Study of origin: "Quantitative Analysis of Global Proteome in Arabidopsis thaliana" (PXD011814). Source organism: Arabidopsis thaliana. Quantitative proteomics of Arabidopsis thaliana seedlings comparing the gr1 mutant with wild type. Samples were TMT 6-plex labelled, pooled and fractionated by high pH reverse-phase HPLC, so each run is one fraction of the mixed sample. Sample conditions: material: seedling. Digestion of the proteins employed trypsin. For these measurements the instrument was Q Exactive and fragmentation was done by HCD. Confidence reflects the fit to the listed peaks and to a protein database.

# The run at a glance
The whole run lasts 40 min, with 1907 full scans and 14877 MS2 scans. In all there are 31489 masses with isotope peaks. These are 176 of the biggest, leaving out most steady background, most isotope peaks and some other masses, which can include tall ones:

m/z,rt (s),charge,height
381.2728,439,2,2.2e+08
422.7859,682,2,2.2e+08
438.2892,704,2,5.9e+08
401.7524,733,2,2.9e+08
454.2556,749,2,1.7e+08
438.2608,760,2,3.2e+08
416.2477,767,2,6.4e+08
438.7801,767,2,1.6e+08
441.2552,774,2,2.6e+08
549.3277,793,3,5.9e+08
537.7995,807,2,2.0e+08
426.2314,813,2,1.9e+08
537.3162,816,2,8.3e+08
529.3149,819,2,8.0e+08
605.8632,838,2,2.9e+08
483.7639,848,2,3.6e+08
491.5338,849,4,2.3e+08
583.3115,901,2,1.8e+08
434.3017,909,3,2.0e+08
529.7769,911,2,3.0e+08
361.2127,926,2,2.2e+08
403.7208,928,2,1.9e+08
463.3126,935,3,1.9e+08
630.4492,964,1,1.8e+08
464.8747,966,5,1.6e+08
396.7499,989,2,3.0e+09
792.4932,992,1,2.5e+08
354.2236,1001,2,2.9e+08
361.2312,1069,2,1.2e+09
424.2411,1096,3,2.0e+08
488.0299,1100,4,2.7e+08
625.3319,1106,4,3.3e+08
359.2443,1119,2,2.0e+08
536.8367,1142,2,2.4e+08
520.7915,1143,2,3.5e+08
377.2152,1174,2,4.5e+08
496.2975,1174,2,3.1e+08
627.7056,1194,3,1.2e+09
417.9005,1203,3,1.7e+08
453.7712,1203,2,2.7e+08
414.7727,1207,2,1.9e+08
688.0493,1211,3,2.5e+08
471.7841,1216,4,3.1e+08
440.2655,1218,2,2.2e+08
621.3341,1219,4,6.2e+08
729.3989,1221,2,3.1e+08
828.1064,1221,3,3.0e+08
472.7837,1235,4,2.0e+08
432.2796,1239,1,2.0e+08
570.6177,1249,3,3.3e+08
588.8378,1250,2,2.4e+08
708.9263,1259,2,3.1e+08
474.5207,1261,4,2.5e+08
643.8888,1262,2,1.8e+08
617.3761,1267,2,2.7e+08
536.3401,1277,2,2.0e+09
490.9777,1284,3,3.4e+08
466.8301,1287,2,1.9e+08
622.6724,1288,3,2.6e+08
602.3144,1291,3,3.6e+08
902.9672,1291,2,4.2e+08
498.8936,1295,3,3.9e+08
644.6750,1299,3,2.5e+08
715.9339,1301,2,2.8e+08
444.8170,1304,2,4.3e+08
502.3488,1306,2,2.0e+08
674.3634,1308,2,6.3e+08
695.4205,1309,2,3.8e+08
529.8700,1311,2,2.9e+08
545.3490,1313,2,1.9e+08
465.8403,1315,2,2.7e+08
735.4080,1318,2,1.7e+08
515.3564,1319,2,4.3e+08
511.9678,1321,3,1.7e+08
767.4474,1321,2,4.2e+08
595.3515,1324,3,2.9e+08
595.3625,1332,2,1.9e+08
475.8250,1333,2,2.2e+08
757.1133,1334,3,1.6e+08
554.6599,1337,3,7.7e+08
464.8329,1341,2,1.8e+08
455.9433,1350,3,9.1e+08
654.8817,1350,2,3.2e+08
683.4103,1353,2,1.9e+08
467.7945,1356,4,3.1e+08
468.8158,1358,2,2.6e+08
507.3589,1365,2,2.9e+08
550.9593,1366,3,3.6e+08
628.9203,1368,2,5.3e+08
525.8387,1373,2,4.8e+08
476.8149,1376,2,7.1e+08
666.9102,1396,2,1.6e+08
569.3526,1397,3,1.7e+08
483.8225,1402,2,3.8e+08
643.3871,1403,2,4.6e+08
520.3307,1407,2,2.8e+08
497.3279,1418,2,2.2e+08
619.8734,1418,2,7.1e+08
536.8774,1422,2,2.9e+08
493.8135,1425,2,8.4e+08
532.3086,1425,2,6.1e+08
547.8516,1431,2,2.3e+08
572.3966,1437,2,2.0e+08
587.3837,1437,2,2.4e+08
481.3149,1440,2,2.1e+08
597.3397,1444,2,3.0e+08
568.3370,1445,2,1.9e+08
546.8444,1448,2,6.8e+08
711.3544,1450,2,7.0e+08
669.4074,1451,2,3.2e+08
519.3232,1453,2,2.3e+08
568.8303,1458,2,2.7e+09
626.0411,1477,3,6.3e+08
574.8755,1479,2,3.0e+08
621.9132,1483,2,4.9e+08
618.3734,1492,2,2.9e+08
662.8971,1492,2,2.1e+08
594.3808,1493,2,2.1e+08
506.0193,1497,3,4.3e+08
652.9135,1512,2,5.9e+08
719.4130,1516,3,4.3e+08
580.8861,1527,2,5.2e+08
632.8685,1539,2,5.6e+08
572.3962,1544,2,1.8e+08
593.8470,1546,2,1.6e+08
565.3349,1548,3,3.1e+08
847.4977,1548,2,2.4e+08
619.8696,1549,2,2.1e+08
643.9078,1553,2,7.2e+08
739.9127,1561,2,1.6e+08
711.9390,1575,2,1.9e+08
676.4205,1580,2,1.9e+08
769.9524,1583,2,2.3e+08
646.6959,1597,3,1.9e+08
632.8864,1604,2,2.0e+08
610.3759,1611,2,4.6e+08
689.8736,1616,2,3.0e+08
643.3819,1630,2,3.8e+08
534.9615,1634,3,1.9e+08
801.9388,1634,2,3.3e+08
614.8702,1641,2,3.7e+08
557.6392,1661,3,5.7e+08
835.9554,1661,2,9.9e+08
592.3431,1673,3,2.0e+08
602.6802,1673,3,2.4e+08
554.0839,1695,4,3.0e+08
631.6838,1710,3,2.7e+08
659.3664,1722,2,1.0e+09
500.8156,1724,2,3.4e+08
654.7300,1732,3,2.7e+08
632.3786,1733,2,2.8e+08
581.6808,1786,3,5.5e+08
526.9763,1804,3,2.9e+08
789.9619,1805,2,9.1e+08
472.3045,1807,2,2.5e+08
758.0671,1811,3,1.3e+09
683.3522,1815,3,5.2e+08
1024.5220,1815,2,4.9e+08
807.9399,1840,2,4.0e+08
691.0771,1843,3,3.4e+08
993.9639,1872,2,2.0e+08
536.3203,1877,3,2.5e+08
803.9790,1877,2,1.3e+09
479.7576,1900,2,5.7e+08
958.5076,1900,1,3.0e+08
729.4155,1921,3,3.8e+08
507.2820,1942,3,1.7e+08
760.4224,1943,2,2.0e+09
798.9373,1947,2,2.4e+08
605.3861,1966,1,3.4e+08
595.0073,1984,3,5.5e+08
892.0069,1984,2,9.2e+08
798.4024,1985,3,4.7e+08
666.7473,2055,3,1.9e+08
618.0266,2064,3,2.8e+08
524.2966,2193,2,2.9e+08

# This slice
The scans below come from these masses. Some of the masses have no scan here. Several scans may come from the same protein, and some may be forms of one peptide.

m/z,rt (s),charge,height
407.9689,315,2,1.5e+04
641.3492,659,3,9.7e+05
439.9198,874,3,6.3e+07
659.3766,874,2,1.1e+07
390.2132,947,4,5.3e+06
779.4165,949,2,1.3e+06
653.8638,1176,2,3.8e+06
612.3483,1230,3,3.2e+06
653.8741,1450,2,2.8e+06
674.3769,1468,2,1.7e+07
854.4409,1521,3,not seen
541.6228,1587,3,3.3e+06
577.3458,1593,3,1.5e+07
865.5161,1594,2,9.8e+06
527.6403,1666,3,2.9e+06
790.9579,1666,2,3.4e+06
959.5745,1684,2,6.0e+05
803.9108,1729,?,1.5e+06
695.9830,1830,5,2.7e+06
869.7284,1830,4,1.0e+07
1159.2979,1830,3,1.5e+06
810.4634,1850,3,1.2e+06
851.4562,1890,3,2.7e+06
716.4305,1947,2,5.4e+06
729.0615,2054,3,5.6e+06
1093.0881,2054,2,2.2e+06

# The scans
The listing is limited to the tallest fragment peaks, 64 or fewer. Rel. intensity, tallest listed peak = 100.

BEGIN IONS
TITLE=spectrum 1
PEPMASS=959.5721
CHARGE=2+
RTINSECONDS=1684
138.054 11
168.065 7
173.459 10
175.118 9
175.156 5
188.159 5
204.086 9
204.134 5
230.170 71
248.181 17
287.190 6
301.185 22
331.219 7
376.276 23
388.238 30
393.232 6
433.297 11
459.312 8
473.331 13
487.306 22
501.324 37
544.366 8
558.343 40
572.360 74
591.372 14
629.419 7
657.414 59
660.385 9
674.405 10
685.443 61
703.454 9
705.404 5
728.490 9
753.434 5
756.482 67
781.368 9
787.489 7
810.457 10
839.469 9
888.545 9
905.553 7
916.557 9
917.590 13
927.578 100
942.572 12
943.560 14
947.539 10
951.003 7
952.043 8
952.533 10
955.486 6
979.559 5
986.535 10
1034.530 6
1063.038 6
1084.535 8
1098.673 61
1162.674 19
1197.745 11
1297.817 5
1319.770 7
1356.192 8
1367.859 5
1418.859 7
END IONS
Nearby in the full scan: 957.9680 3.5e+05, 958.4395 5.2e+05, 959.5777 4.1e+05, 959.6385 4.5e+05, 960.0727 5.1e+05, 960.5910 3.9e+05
Ion assignments: 927.578 (parent-CH4SO^2); 230.170 (intact tag); 756.482 (b6); 1098.673 (y9-CH4SO); 657.414 (b5); 558.343 (b4); 388.238 (b2); 376.276 (y1); 487.306 (b3); 1162.674 (y9); 591.372 (y4); 433.297 (y2); 1197.745 (y10-CH4SO); 674.405 (y5-CH4SO); 952.533 (y7); 728.490 (a6); 459.312 (a3); 331.219 (b1); 787.489 (y6-CH4SO); 629.419 (a5)
Likeliest peptide: [TMT6plex]-TGVAVVPITLM[Oxidation]GTGK[TMT6plex] (confidence 99%)
From: 1-acyl-sn-glycerol-3-phosphate acyltransferase LPAT1, chloroplastic (LPAT1, Q8GXU8)

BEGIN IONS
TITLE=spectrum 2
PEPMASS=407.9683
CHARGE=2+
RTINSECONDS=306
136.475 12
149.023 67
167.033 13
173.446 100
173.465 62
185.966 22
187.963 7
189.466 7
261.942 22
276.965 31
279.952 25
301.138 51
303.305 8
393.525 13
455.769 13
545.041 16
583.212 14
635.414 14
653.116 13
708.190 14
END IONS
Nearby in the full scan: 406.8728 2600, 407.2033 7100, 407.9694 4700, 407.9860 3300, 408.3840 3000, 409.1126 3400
Ion assignments: no ion series assigned
Likeliest peptide: unassigned

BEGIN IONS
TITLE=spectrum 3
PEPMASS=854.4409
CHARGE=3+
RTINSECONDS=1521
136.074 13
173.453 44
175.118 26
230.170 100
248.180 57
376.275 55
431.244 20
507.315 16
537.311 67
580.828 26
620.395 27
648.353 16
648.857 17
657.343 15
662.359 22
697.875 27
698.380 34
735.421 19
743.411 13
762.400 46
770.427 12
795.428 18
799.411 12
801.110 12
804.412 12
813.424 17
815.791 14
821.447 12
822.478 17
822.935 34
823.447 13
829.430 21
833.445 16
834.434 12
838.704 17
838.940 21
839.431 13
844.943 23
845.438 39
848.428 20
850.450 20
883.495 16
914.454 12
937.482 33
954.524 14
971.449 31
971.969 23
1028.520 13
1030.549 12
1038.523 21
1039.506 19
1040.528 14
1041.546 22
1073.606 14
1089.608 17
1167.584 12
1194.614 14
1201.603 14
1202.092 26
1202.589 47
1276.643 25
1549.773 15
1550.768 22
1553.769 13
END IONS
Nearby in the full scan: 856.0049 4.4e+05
Ion assignments: 230.170 (intact tag); 537.311 (b5^2); 376.275 (y1); 762.400 (b9^2); 698.380 (b8^2 isotope); 937.482 (y6); 971.449 (b13^2); 620.395 (y3); 697.875 (b8^2); 580.828 (b6^2); 662.359 (b7^2); 1038.523 (y7); 848.428 (parent-H2O^3); 850.450 (y5); 735.421 (y4); 507.315 (y2); 1073.606 (b5); 136.074 (immonium Y); 804.412 (b10-NH3^2); 1167.584 (y8)
Likeliest peptide: [TMT6plex]-K[TMT6plex]QWGDSYAETSDDLMK[TMT6plex] (confidence 99%)
From: Brefeldin A-inhibited guanine nucleotide-exchange protein 2 (BIG2, Q9LZX8)

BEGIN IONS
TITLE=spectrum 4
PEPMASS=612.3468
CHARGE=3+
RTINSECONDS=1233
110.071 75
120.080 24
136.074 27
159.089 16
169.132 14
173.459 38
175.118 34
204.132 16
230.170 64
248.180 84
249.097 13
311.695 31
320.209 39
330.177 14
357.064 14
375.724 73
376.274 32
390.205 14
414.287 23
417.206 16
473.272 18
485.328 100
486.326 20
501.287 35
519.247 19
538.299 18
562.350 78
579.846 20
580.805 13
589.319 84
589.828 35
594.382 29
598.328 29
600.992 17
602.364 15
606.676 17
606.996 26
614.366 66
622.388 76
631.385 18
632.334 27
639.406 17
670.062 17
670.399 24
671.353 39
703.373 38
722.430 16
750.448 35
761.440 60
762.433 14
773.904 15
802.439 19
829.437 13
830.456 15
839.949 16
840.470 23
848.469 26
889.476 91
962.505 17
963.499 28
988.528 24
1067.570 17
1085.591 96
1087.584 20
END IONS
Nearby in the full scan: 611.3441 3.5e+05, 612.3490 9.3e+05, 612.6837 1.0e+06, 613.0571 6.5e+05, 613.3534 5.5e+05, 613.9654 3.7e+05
Ion assignments: 485.328 (b3); 1085.591 (y11); 889.476 (y9); 622.388 (b4); 110.071 (immonium H); 375.724 (b5^2); 230.170 (intact tag); 703.373 (y7); 750.448 (b5); 175.118 (y1); 311.695 (b4^2); 598.328 (y12-H2O^2); 632.334 (y6); 988.528 (y10); 414.287 (b2); 802.439 (y8); 519.247 (y5); 606.676 (parent-NH3^3); 1067.570 (y11-H2O); 602.364 (b10^2); 830.456 (b6-NH3); 390.205 (y4)
Likeliest peptide: [TMT6plex]-ALAHQPVSVAIEASGR (confidence 99%)
From: Cysteine protease XCP1 (XCP1, O65493)

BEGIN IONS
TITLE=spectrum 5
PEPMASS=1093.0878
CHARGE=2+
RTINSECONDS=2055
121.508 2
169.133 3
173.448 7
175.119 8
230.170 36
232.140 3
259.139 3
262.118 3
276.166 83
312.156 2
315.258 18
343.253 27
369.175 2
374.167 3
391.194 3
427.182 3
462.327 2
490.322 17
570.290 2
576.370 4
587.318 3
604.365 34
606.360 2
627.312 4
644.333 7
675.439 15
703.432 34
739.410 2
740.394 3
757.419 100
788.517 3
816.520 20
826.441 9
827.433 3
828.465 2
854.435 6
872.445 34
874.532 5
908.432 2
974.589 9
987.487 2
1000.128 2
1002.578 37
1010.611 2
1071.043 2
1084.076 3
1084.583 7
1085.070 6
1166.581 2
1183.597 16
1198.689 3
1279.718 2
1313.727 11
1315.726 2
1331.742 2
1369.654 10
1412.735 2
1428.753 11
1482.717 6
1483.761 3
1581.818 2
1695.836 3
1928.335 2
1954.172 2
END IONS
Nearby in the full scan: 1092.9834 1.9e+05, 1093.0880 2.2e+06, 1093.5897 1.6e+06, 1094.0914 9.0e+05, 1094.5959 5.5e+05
Ion assignments: 757.419 (y7); 276.166 (y2); 1002.578 (b7); 230.170 (intact tag); 872.445 (y8); 604.365 (b3); 703.432 (b4); 343.253 (b1); 816.520 (b5); 315.258 (a1); 490.322 (b2); 1183.597 (y11); 675.439 (a4); 1313.727 (b10); 1428.753 (b11); 1369.654 (y13); 974.589 (a7); 175.119 (y1); 1084.583 (parent-NH3^2); 644.333 (y6); 854.435 (y8-H2O); 576.370 (a3); 627.312 (y6-NH3); 427.182 (internal-PVDN[Deamidated]); 1084.076 (parent-H2O^2); 587.318 (y5); 391.194 (y3); 259.139 (y2-NH3); 262.118 (internal-FN); 740.394 (y7-NH3); 788.517 (a5); 1695.836 (y16); 374.167 (y3-NH3); 1198.689 (b9); 462.327 (a2); 369.175 (internal-GPVD); 312.156 (internal-PVD); 570.290 (y5-NH3); 739.410 (y7-H2O); 1581.818 (y15)
Likeliest peptide: [TMT6plex]-IFNVLGEPVDN[Deamidated]LGPVDTR (confidence 99%)
From: ATP synthase subunit beta, chloroplastic (atpB, P19366)

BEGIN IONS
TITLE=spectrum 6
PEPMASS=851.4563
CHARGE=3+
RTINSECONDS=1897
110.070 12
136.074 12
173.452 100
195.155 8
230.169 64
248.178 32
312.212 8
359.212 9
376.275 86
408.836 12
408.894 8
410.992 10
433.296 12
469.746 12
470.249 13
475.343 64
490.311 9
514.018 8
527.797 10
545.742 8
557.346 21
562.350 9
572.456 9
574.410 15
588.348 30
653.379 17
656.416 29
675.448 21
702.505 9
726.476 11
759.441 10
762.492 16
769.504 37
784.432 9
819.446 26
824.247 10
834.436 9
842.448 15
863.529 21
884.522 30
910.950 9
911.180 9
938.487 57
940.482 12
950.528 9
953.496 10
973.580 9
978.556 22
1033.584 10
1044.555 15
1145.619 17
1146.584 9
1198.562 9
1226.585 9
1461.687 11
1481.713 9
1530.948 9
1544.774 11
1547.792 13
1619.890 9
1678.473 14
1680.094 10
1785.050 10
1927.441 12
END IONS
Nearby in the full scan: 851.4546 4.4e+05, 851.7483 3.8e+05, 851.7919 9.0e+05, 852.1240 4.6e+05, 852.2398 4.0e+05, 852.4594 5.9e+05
Ion assignments: 376.275 (y1); 230.169 (intact tag); 475.343 (y2); 769.504 (b5); 884.522 (b6); 656.416 (b4); 978.556 (y7); 675.448 (y4); 863.529 (y6); 557.346 (b3); 1145.619 (b8); 762.492 (y5); 574.410 (y3); 1044.555 (b7); 1461.687 (b12)
Likeliest peptide: [TMT6plex]-VLDVIDC[Carbamidomethyl]TGSGDIDTSTVVK[TMT6plex] (confidence 99%)
From: Tripeptidyl-peptidase 2 (TPP2, F4JVN6)

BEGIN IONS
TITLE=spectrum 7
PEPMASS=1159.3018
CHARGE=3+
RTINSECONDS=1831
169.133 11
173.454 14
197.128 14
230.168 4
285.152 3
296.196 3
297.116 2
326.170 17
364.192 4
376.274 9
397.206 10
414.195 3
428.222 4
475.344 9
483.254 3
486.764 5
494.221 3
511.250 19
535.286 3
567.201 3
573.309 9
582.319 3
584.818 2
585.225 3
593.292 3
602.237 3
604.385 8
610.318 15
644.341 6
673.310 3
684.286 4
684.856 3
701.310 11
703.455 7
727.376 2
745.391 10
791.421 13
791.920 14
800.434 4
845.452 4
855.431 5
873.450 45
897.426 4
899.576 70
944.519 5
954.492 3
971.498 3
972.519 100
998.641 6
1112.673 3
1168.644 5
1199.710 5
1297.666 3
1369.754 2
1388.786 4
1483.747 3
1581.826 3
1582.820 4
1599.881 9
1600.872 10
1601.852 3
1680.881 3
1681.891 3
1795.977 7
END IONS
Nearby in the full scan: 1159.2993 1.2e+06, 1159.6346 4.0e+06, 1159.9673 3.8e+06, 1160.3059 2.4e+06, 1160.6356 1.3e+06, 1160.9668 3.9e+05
Ion assignments: 972.519 (b7); 899.576 (y6); 873.450 (b6); 511.250 (internal-PVEAN); 326.170 (internal-PVE); 610.318 (internal-PVEANV); 791.920 (y13-NH3^2); 197.128 (internal-VP); 169.133 (internal-VP-CO); 1600.872 (y13 isotope); 397.206 (internal-PVEA); 745.391 (b5); 573.309 (b3); 475.344 (y2); 1599.881 (y13); 376.274 (y1); 604.385 (y3); 703.455 (y4); 1795.977 (y15); 644.341 (b4); 998.641 (y7); 1168.644 (b9); 855.431 (b6-H2O); 1199.710 (y9); 944.519 (a7); 800.434 (y13^2); 230.168 (intact tag); 845.452 (a6); 1582.820 (b13 isotope); 1581.826 (b13); 414.195 (internal-VEAN); 1112.673 (y8); 1681.891 (y14-NH3); 602.237 (internal-PDSTSN); 1297.666 (b10); 285.152 (internal-ANV); 954.492 (b7-H2O); 1680.881 (b14); 296.196 (internal-VPV); 727.376 (b5-H2O)
Likeliest peptide: [TMT6plex]-EVDATQVPVEANVVPVPDSTSNVPVVEVK[TMT6plex] (confidence 99%)
From: Protein TIC 62, chloroplastic (TIC62, Q8H0U5)

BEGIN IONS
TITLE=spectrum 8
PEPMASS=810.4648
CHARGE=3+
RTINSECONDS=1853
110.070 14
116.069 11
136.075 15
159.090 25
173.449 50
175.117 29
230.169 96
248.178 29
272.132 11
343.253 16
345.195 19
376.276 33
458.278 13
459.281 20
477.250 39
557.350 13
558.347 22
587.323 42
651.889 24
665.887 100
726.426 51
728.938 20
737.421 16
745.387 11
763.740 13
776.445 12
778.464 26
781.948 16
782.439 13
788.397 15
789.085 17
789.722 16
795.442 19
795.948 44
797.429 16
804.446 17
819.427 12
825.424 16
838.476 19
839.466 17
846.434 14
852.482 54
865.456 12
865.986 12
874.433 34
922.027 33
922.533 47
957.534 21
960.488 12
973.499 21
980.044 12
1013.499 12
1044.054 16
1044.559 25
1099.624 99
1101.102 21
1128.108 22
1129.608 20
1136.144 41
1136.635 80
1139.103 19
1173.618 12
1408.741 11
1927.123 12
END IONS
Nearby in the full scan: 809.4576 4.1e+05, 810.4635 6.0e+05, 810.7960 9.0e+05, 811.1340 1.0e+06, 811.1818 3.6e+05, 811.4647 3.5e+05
Ion assignments: 665.887 (b8^2); 1099.624 (y9); 230.169 (intact tag); 852.482 (b11^2); 726.426 (y6); 922.533 (y14^2 isotope); 795.948 (b10^2); 587.323 (b3); 874.433 (b6); 922.027 (y14^2); 175.117 (y1); 778.464 (y11^2); 1044.559 (y16^2 isotope); 957.534 (b13^2); 973.499 (b7); 728.938 (y10^2); 804.446 (parent-H2O^3); 1044.054 (y16^2); 343.253 (b1); 136.075 (immonium Y); 846.434 (a6); 272.132 (y2-NH3); 745.387 (b5)
Likeliest peptide: [TMT6plex]-LEDSAEVK[TMT6plex]PYIPLLNNR (confidence 98%)
From: Tripeptidyl-peptidase 2 (TPP2, F4JVN6)

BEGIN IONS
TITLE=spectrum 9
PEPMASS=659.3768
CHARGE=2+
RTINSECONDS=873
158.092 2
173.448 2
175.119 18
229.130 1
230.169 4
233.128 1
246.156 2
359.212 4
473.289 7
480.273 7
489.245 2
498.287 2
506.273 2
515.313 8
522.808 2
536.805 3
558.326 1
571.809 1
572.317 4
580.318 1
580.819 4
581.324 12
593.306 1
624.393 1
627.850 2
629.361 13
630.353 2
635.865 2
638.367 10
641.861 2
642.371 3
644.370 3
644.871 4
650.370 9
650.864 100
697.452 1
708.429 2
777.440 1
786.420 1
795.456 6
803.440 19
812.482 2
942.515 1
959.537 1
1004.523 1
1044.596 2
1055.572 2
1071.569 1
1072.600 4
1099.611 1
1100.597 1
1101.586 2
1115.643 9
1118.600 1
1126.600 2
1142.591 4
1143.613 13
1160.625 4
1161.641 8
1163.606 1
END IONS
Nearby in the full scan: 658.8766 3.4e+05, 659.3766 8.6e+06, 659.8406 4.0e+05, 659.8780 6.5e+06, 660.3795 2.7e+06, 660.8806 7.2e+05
Ion assignments: 650.864 (parent-NH3^2); 803.440 (y7); 175.119 (y1); 650.370 (parent-H2O^2); 515.313 (b2); 480.273 (y8^2); 795.456 (b5-NH3); 359.212 (b1); 572.317 (b8^2); 1072.600 (b7); 230.169 (intact tag); 536.805 (b7^2); 489.245 (y4-NH3); 1044.596 (a7); 498.287 (b2-NH3); 158.092 (y1-NH3); 708.429 (b4-NH3); 506.273 (y4); 1126.600 (b8-NH3); 1055.572 (b7-NH3); 812.482 (b5); 246.156 (y2); 786.420 (y7-NH3); 229.130 (y2-NH3); 942.515 (y8-NH3); 959.537 (y8); 593.306 (y5)
Likeliest peptide: [TMT6plex]-ERPLSPYAR (confidence 99%)
From: Protein TIC 62, chloroplastic (TIC62, Q8H0U5)

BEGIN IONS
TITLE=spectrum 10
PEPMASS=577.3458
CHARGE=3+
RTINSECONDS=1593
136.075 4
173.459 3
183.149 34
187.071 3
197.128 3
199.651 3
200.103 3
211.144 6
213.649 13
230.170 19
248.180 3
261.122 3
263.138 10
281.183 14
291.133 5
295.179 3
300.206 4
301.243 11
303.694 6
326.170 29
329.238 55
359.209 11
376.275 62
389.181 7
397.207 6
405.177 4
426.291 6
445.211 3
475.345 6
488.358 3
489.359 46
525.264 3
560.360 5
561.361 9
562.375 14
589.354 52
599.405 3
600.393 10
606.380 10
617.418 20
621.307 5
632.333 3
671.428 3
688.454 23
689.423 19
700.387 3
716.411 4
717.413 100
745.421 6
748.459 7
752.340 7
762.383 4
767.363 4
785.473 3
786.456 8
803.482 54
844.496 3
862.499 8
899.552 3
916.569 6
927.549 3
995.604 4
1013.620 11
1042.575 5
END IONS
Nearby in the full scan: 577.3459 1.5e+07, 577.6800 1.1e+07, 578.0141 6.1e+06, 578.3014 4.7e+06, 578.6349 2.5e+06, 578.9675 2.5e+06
Ion assignments: 717.413 (b4); 376.275 (y1); 329.238 (b1); 803.482 (y5); 589.354 (b3); 489.359 (y2); 183.149 (internal-PI-CO); 326.170 (internal-PID); 688.454 (y4); 617.418 (y3); 230.170 (intact tag); 1013.620 (y7); 301.243 (a1); 600.393 (y3-NH3); 561.361 (a3); 786.456 (y5-NH3); 389.181 (internal-PYQ); 211.144 (internal-PI); 426.291 (b2); 916.569 (y6); 397.207 (internal-PIDA); 1042.575 (b7); 136.075 (immonium Y); 995.604 (y7-H2O); 525.264 (internal-PIDAQ); 671.428 (y4-NH3); 200.103 (internal-AQ); 700.387 (b4-NH3); 785.473 (y5-H2O); 927.549 (b6); 187.071 (internal-DA); 599.405 (y3-H2O); 261.122 (internal-PY); 899.552 (a6)
Likeliest peptide: [TMT6plex]-VPYQPIDAQLK[TMT6plex] (confidence 99%)
From: Tripeptidyl-peptidase 2 (TPP2, F4JVN6)

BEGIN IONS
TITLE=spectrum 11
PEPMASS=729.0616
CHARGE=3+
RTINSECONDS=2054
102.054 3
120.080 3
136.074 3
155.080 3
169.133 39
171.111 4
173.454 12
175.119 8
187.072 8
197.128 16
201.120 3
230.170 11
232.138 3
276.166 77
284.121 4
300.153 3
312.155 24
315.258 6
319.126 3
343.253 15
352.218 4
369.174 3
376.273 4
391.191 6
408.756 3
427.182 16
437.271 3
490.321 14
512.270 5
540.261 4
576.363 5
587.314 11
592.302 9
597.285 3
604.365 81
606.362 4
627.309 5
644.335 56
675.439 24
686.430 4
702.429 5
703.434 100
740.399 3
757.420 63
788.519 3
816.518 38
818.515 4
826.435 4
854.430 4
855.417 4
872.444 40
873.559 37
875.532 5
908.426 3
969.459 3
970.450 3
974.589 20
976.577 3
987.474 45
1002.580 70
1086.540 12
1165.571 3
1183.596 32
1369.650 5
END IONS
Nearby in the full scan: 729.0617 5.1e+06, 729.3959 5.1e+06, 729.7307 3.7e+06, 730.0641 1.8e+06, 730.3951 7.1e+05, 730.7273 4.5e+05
Same neutral mass as scan 5, in a different charge state and at about the same time. The peaks in common include that scan's y2, y3, y5, y6, y7, y8, y11 and y13.
Ion assignments: 703.434 (b4); 604.365 (b3); 276.166 (y2); 1002.580 (b7); 757.420 (y7); 644.335 (y6); 987.474 (y9); 872.444 (y8); 169.133 (internal-PV-CO); 816.518 (b5); 1183.596 (y11); 675.439 (a4); 312.155 (internal-PVD); 974.589 (a7); 427.182 (internal-PVDN[Deamidated]); 197.128 (internal-PV); 343.253 (b1); 490.321 (b2); 1086.540 (y10); 230.170 (intact tag); 587.314 (y5); 592.302 (y11^2); 187.072 (internal-GE); 175.119 (y1); 391.191 (y3); 315.258 (a1); 1369.650 (y13); 627.309 (y6-NH3); 855.417 (y8-NH3); 854.430 (y8-H2O); 171.111 (internal-LG); 284.121 (internal-GEP); 102.054 (immonium E); 970.450 (y9-NH3); 300.153 (internal-LGE); 155.080 (internal-GP); 369.174 (internal-GPVD); 120.080 (immonium F); 597.285 (internal-PVDN[Deamidated]LG); 740.399 (y7-NH3); 969.459 (y9-H2O); 788.519 (a5)
Likeliest peptide: [TMT6plex]-IFNVLGEPVDN[Deamidated]LGPVDTR (confidence 99%)
From: ATP synthase subunit beta, chloroplastic (atpB, P19366)

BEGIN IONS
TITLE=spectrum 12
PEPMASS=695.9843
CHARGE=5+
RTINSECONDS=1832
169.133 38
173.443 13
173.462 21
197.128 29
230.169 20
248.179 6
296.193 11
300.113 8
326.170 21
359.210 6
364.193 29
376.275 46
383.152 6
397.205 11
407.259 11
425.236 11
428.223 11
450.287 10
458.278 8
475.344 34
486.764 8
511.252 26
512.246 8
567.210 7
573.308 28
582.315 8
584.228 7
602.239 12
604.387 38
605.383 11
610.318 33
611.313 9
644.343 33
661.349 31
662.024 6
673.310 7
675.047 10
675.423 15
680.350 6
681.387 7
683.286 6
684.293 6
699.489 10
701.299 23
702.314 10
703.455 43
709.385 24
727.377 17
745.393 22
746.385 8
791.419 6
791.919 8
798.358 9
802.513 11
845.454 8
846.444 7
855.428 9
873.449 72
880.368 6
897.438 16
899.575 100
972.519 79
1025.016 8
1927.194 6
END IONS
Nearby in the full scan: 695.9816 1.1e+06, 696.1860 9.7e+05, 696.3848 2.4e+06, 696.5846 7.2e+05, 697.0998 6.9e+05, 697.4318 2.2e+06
Same neutral mass as scan 7, in a different charge state and at about the same time. Shared peaks include scan 7's b5, b6, b7, y1, y2, y3, y4 and y6.
Ion assignments: 899.575 (y6); 972.519 (b7); 873.449 (b6); 376.275 (y1); 703.455 (y4); 169.133 (internal-VP-CO); 604.387 (y3); 475.344 (y2); 644.343 (b4); 610.318 (internal-PVEANV); 197.128 (internal-VP); 573.308 (b3); 511.252 (internal-PVEAN); 745.393 (b5); 326.170 (internal-PVE); 230.169 (intact tag); 727.377 (b5-H2O); 602.239 (internal-PDSTSN); 425.236 (internal-VPVE); 397.205 (internal-PVEA); 802.513 (y5); 450.287 (y6^2); 845.454 (a6); 458.278 (b2); 359.210 (b1)
Likeliest peptide: [TMT6plex]-EVDATQVPVEANVVPVPDSTSNVPVVEVK[TMT6plex] (confidence 90%)
From: Protein TIC 62, chloroplastic (TIC62, Q8H0U5)

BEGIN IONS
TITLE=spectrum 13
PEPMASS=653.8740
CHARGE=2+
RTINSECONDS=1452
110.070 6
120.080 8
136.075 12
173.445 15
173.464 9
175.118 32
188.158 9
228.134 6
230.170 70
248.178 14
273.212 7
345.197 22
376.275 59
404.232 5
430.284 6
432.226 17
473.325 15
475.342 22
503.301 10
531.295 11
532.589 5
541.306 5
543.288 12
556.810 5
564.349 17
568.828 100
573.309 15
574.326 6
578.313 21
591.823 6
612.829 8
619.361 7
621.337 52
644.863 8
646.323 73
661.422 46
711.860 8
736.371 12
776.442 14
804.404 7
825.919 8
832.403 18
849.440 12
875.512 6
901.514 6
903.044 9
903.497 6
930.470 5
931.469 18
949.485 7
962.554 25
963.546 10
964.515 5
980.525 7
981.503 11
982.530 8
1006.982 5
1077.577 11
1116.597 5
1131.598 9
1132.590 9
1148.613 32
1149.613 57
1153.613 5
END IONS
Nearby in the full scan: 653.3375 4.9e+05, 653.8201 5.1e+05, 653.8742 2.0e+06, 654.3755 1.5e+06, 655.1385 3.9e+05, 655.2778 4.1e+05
Ion assignments: 646.323 (b4); 230.170 (intact tag); 376.275 (y1); 661.422 (y3); 962.554 (y6); 345.197 (b1); 475.342 (y2); 931.469 (b6); 832.403 (b5); 432.226 (b2); 776.442 (y4); 531.295 (b3); 503.301 (a3); 644.863 (parent-H2O^2); 804.404 (a5); 875.512 (y5); 404.232 (a2)
Likeliest peptide: [TMT6plex]-DSVDWVK[TMT6plex] (confidence 99%)
From: DCC family protein At1g52590, chloroplastic (At1g52590, Q9SSR1)

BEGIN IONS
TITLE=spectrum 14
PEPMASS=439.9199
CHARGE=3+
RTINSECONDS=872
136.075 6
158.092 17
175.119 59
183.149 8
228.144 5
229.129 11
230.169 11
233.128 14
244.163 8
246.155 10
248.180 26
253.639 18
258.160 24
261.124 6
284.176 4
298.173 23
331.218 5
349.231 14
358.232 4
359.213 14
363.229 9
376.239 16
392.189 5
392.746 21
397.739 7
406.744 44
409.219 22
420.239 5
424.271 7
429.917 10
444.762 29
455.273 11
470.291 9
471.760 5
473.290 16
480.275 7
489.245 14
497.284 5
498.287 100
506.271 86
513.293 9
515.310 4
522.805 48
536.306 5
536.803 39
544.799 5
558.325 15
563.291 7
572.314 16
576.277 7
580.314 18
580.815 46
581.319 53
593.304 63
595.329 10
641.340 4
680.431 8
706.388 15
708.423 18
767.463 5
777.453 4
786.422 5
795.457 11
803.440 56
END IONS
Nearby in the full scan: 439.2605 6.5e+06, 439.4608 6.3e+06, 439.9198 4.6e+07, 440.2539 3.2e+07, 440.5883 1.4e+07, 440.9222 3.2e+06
The same neutral mass as scan 9, at another charge and at about the same time. Recurring here: scan 9's b2, b7^2, y1, y2, y4, y5, y7 and y8^2.
Ion assignments: 498.287 (b2-NH3); 506.271 (y4); 593.304 (y5); 175.119 (y1); 803.440 (y7); 406.744 (b5^2); 536.803 (b7^2); 258.160 (b2^2); 298.173 (b3-NH3^2); 409.219 (y3); 708.423 (b4-NH3); 253.639 (y4^2); 158.092 (y1-NH3); 706.388 (y6); 489.245 (y4-NH3); 359.213 (b1); 233.128 (internal-PY-CO); 795.457 (b5-NH3); 455.273 (b6^2); 230.169 (intact tag); 229.129 (y2-NH3); 246.155 (y2); 363.229 (b4^2); 480.275 (y8^2); 397.739 (b5-H2O^2); 576.277 (y5-NH3); 261.124 (internal-PY); 136.075 (immonium Y); 228.144 (y2-H2O); 471.760 (y8-NH3^2); 392.189 (y3-NH3); 331.218 (a1); 515.310 (b2)
Likeliest peptide: [TMT6plex]-ERPLSPYAR (confidence 99%)
From: Protein TIC 62, chloroplastic (TIC62, Q8H0U5)

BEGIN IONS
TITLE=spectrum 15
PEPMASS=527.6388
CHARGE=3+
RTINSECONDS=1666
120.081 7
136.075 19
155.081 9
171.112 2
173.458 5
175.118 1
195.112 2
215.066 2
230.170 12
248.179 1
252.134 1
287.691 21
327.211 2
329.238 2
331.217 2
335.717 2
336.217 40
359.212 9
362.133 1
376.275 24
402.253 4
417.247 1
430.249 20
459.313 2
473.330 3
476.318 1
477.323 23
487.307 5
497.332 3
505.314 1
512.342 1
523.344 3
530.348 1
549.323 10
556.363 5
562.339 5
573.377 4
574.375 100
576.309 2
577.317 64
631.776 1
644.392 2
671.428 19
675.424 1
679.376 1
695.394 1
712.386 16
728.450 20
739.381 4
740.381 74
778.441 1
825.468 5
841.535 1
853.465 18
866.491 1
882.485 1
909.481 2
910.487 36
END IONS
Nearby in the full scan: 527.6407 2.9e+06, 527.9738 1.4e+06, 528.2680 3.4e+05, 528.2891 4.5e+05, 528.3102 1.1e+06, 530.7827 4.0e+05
Ion assignments: 574.375 (y3); 740.381 (b4); 577.317 (b3); 336.217 (y4^2); 910.487 (b6); 376.275 (y1); 477.323 (y2); 287.691 (y3^2); 430.249 (b2); 728.450 (y5); 136.075 (immonium Y); 671.428 (y4); 853.465 (b5); 712.386 (a4); 230.170 (intact tag); 549.323 (a3); 359.212 (b1); 155.081 (internal-GP); 120.081 (immonium F); 556.363 (y3-H2O); 825.468 (a5); 402.253 (a2); 327.211 (y4-H2O^2); 331.217 (a1); 171.112 (internal-LG); 459.313 (y2-H2O); 195.112 (internal-PP); 882.485 (a6); 841.535 (y6); 252.134 (internal-GPP)
Likeliest peptide: [TMT6plex]-EAFYLGPPTK[TMT6plex] (confidence 99%)
From: Tripeptidyl-peptidase 2 (TPP2, F4JVN6)

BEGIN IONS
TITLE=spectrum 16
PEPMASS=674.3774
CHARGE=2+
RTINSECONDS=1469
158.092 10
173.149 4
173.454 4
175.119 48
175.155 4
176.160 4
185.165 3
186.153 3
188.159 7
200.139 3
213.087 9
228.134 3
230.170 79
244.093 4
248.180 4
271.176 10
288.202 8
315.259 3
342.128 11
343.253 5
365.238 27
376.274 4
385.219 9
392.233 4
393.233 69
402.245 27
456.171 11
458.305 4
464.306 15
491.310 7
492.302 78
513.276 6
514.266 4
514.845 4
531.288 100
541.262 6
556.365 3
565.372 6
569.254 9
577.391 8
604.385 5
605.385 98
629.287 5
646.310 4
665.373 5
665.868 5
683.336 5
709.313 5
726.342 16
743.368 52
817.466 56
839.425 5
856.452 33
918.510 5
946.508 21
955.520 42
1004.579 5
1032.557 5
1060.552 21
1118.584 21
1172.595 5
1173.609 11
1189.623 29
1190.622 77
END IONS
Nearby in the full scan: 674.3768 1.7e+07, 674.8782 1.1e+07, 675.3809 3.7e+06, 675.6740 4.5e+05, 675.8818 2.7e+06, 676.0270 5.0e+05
Ion assignments: 531.288 (y4); 605.385 (b3); 230.170 (intact tag); 492.302 (b2); 393.233 (b1); 817.466 (b5); 743.368 (y6); 175.119 (y1); 955.520 (y8); 856.452 (y7); 402.245 (y3); 365.238 (a1); 1060.552 (b7); 946.508 (b6); 726.342 (y6-NH3); 464.306 (a2); 456.171 (internal-PDEN); 342.128 (internal-PDE); 158.092 (y1-NH3); 271.176 (y2-NH3); 213.087 (internal-PD); 385.219 (y3-NH3); 569.254 (internal-PDENL); 577.391 (a3); 288.202 (y2); 513.276 (y4-H2O); 839.425 (y7-NH3); 665.868 (parent-NH3^2); 1032.557 (a7); 918.510 (a6); 629.287 (y5-NH3); 665.373 (parent-H2O^2); 244.093 (internal-EN); 646.310 (y5); 514.266 (y4-NH3); 200.139 (internal-NL-CO); 228.134 (internal-NL)
Likeliest peptide: [TMT6plex]-YVLPDENLR (confidence 99%)
From: Acetylornithine deacetylase (At4g17830, Q9C5C4)

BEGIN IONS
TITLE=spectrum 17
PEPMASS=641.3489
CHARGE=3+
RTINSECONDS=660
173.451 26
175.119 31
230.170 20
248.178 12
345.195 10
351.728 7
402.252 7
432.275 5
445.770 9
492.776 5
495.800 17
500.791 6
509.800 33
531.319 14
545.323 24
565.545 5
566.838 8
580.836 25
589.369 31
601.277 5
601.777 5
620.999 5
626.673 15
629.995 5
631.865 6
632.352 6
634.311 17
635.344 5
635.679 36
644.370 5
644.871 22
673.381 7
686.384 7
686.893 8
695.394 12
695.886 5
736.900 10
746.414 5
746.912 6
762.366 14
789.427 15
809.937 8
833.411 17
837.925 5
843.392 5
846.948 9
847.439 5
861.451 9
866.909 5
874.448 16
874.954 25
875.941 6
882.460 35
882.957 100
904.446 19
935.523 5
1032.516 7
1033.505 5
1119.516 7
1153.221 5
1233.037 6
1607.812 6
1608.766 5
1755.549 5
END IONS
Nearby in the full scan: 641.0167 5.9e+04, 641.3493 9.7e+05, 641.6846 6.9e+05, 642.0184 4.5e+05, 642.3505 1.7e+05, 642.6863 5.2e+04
Ion assignments: 635.679 (parent-NH3^3); 509.800 (b5^2); 175.119 (y1); 580.836 (b7^2); 874.954 (b12^2 isotope); 545.323 (b6^2); 644.871 (b8^2); 230.170 (intact tag); 904.446 (y8); 634.311 (y5); 833.411 (y7); 874.448 (b12^2); 789.427 (y12^2); 762.366 (y6); 695.394 (b9^2); 345.195 (b1); 736.900 (b10-H2O^2); 445.770 (b4^2); 809.937 (b11^2); 686.384 (b9-H2O^2); 1032.516 (y9); 351.728 (b2^2); 402.252 (b3^2); 500.791 (b5-H2O^2); 635.344 (parent-H2O^3)
Likeliest peptide: [TMT6plex]-DK[TMT6plex]TSQAAQTTQER (confidence 99%)
From: Late embryogenesis abundant protein 7 (LEA7, Q96270)

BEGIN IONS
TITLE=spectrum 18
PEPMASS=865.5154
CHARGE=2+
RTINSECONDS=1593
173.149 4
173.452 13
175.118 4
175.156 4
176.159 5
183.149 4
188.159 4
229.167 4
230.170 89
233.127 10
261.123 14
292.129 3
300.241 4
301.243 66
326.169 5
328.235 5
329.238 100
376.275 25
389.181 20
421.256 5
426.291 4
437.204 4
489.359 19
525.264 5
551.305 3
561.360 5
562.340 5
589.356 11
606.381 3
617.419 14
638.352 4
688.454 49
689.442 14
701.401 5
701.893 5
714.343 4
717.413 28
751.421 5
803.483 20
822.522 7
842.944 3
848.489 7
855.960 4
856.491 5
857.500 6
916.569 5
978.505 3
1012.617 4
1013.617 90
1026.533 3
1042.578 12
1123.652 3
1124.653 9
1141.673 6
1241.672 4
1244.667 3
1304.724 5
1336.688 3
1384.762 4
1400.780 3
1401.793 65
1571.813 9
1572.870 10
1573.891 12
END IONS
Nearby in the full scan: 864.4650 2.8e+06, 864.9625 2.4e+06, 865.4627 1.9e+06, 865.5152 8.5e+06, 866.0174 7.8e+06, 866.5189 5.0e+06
The same neutral mass as scan 10, at another charge and at about the same time. The peaks in common include scan 10's b7, y1, y2, y3, y4, y5, y6 and y7.
Ion assignments: 329.238 (b1); 1013.617 (y7); 230.170 (intact tag); 301.243 (a1); 1401.793 (y10); 688.454 (y4); 717.413 (b4); 376.275 (y1); 803.483 (y5); 389.181 (internal-PYQ); 489.359 (y2); 261.123 (internal-PY); 617.419 (y3); 1042.578 (b7); 589.356 (b3); 233.127 (internal-PY-CO); 1124.653 (y8-NH3); 1141.673 (y8); 326.169 (internal-PID); 525.264 (internal-PIDAQ); 562.340 (y8-H2O^2); 561.360 (a3); 916.569 (y6); 701.401 (y10^2); 1384.762 (y10-NH3); 426.291 (b2); 1241.672 (b9); 638.352 (internal-PIDAQL); 714.343 (internal-PYQPID); 292.129 (internal-YQ)
Likeliest peptide: [TMT6plex]-VPYQPIDAQLK[TMT6plex] (confidence 99%)
From: Tripeptidyl-peptidase 2 (TPP2, F4JVN6)

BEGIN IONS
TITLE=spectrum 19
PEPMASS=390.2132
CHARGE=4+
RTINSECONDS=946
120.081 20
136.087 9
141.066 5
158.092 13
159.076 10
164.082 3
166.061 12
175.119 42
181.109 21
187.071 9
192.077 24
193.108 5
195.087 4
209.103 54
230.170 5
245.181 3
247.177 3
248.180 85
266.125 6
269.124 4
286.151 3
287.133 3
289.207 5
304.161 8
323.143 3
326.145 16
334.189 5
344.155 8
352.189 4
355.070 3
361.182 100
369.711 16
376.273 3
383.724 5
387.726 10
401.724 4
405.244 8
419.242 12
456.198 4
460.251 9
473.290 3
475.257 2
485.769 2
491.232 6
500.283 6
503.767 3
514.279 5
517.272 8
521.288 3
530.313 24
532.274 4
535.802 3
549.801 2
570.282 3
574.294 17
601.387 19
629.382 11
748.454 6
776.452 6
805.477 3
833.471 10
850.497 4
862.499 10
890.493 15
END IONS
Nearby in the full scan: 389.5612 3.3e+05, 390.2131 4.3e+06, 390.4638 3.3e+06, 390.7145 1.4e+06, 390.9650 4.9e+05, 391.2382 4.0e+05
Ion assignments: 361.182 (y3); 175.119 (y1); 120.081 (immonium F); 574.294 (y6); 369.711 (b6^2); 158.092 (y1-NH3); 419.242 (b7^2); 460.251 (y4); 517.272 (y5); 304.161 (y2); 344.155 (y3-NH3); 230.170 (intact tag); 532.274 (y11^2); 503.767 (y10^2); 287.133 (y2-NH3); 286.151 (y2-H2O); 521.288 (b9^2); 549.801 (b10^2)
Likeliest peptide: [TMT6plex]-AHGGVSVFGGVGER (confidence 99%)
From: ATP synthase subunit beta, chloroplastic (atpB, P19366)

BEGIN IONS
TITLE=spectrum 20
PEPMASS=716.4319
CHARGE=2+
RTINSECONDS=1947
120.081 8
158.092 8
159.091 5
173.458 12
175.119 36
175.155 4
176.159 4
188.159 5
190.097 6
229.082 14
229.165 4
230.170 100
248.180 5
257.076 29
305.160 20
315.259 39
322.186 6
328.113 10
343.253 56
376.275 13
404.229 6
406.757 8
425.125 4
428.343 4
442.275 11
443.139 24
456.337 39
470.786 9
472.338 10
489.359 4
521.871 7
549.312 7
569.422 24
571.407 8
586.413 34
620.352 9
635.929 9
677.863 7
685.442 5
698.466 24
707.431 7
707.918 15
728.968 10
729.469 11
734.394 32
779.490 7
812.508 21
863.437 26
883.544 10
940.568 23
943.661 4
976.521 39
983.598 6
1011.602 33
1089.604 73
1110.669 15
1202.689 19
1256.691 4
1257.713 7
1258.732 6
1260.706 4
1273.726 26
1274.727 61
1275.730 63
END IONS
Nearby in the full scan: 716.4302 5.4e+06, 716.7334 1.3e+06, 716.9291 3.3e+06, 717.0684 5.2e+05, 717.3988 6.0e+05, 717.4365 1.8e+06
Ion assignments: 230.170 (intact tag); 1089.604 (y10); 343.253 (b1); 315.259 (a1); 456.337 (b2); 976.521 (y9); 175.119 (y1); 1011.602 (b8); 734.394 (y7); 863.437 (y8); 569.422 (b3); 698.466 (b4); 940.568 (b7); 812.508 (b5); 305.160 (y2-NH3); 1110.669 (b9); 707.918 (parent-NH3^2); 883.544 (b6); 620.352 (y6); 120.081 (immonium F); 158.092 (y1-NH3); 549.312 (y5); 707.431 (parent-H2O^2); 322.186 (y2); 404.229 (y3-NH3); 428.343 (a2)
Likeliest peptide: [TMT6plex]-ILLENAGAVFR (confidence 99%)
From: Brefeldin A-inhibited guanine nucleotide-exchange protein 2 (BIG2, Q9LZX8) (or a close relative)

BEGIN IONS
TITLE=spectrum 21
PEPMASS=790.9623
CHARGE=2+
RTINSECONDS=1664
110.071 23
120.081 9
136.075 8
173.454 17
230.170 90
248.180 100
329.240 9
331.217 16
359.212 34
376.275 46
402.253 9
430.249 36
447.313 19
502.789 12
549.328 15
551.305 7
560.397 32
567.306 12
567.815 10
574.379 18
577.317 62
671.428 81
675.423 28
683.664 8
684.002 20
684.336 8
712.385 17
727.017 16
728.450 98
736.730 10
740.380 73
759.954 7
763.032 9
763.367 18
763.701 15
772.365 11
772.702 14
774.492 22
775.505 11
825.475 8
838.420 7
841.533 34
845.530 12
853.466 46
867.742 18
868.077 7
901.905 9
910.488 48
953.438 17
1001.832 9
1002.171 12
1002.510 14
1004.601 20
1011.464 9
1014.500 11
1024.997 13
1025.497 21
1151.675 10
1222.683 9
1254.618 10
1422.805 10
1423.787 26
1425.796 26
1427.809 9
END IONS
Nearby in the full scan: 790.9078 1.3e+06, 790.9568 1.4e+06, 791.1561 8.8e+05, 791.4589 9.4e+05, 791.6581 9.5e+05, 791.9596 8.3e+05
The same neutral mass as scan 15, at another charge and at about the same time. Shared peaks include scan 15's b4, b5, b6, y1, y3, y4, y5 and y6.
Ion assignments: 728.450 (y5); 230.170 (intact tag); 671.428 (y4); 740.380 (b4); 577.317 (b3); 910.488 (b6); 376.275 (y1); 853.466 (b5); 430.249 (b2); 359.212 (b1); 841.533 (y6); 1004.601 (y7); 574.379 (y3); 712.385 (a4); 331.217 (a1); 549.328 (a3); 1151.675 (y8); 120.081 (immonium F); 402.253 (a2); 825.475 (a5); 136.075 (immonium Y)
Likeliest peptide: [TMT6plex]-EAFYLGPPTK[TMT6plex] (confidence 90%)
From: Tripeptidyl-peptidase 2 (TPP2, F4JVN6)

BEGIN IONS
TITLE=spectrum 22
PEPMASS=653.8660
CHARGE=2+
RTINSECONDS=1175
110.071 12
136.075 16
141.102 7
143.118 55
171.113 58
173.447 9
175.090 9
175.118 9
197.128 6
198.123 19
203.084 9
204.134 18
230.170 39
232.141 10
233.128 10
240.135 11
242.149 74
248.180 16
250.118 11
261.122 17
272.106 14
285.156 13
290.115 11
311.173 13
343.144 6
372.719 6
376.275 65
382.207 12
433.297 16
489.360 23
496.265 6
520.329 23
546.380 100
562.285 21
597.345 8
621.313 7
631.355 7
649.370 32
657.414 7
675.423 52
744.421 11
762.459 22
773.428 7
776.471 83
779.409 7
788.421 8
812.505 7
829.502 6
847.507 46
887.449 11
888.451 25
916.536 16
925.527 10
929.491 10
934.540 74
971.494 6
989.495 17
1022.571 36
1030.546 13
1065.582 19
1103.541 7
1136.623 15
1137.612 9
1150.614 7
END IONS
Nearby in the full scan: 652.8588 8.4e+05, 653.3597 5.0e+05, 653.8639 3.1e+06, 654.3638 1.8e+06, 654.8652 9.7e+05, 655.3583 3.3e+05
Ion assignments: 546.380 (y3); 776.471 (y5); 934.540 (y7); 242.149 (b3); 376.275 (y1); 171.113 (b2); 143.118 (a2); 675.423 (y4); 847.507 (y6); 230.170 (intact tag); 489.360 (y2); 1065.582 (y8); 916.536 (y7-H2O); 1136.623 (y9); 272.106 (internal-AMS-H2O); 290.115 (internal-AMS); 175.090 (internal-AM-CO); 203.084 (internal-AM); 657.414 (y4-H2O); 829.502 (y6-H2O)
Likeliest peptide: AVAMSATEGLK[TMT6plex] (confidence 99%)
From: ATP synthase subunit beta, chloroplastic (atpB, P19366)

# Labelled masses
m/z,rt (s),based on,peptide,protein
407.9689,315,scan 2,no label,-
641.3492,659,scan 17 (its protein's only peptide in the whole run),[TMT6plex]-DK[TMT6plex]TSQAAQTTQER,LEA7 (rests on one peptide)
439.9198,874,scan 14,[TMT6plex]-ERPLSPYAR,TIC62
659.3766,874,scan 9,[TMT6plex]-ERPLSPYAR,TIC62
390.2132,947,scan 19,[TMT6plex]-AHGGVSVFGGVGER,atpB
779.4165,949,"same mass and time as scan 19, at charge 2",[TMT6plex]-AHGGVSVFGGVGER,atpB
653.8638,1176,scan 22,AVAMSATEGLK[TMT6plex],atpB
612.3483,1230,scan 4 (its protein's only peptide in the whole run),[TMT6plex]-ALAHQPVSVAIEASGR,XCP1 (rests on one peptide)
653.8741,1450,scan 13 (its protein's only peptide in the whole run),[TMT6plex]-DSVDWVK[TMT6plex],At1g52590 (rests on one peptide)
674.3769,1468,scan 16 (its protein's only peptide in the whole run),[TMT6plex]-YVLPDENLR,At4g17830 (rests on one peptide)
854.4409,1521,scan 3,[TMT6plex]-K[TMT6plex]QWGDSYAETSDDLMK[TMT6plex],BIG2
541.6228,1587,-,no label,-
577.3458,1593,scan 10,[TMT6plex]-VPYQPIDAQLK[TMT6plex],TPP2
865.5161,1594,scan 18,[TMT6plex]-VPYQPIDAQLK[TMT6plex],TPP2
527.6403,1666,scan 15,[TMT6plex]-EAFYLGPPTK[TMT6plex],TPP2
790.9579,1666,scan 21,[TMT6plex]-EAFYLGPPTK[TMT6plex],TPP2
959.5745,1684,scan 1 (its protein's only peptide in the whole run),[TMT6plex]-TGVAVVPITLM[Oxidation]GTGK[TMT6plex],LPAT1 (rests on one peptide)
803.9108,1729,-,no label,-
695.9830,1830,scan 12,[TMT6plex]-EVDATQVPVEANVVPVPDSTSNVPVVEVK[TMT6plex],TIC62
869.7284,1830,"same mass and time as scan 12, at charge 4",[TMT6plex]-EVDATQVPVEANVVPVPDSTSNVPVVEVK[TMT6plex],TIC62
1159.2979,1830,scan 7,[TMT6plex]-EVDATQVPVEANVVPVPDSTSNVPVVEVK[TMT6plex],TIC62
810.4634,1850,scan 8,[TMT6plex]-LEDSAEVK[TMT6plex]PYIPLLNNR,TPP2
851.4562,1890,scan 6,[TMT6plex]-VLDVIDC[Carbamidomethyl]TGSGDIDTSTVVK[TMT6plex],TPP2
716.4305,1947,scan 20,[TMT6plex]-ILLENAGAVFR,BIG2 (or a close relative)
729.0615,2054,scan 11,[TMT6plex]-IFNVLGEPVDN[Deamidated]LGPVDTR,atpB
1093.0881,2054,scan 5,[TMT6plex]-IFNVLGEPVDN[Deamidated]LGPVDTR,atpB

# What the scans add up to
- Scans 3 and 20: 2 peptides of Brefeldin A-inhibited guanine nucleotide-exchange protein 2 (BIG2, Q9LZX8). These scans cover residues 387-397 and 832-847 of its 1793 residues. 1 of the peptides could also come from a close relative.
- Scans 5, 11, 19 and 22: 3 peptides of ATP synthase subunit beta, chloroplastic (atpB, P19366). These scans cover residues 76-86, 110-127 and 192-205 of its 498 residues.
- Scans 6, 8, 10, 15, 18 and 21: 4 peptides of Tripeptidyl-peptidase 2 (TPP2, F4JVN6). These scans cover residues 165-184, 915-925, 951-967 and 1065-1074 of its 1380 residues.
- Scans 7, 9, 12 and 14: 2 peptides of Protein TIC 62, chloroplastic (TIC62, Q8H0U5). These scans cover residues 407-435 and 442-450 of its 641 residues.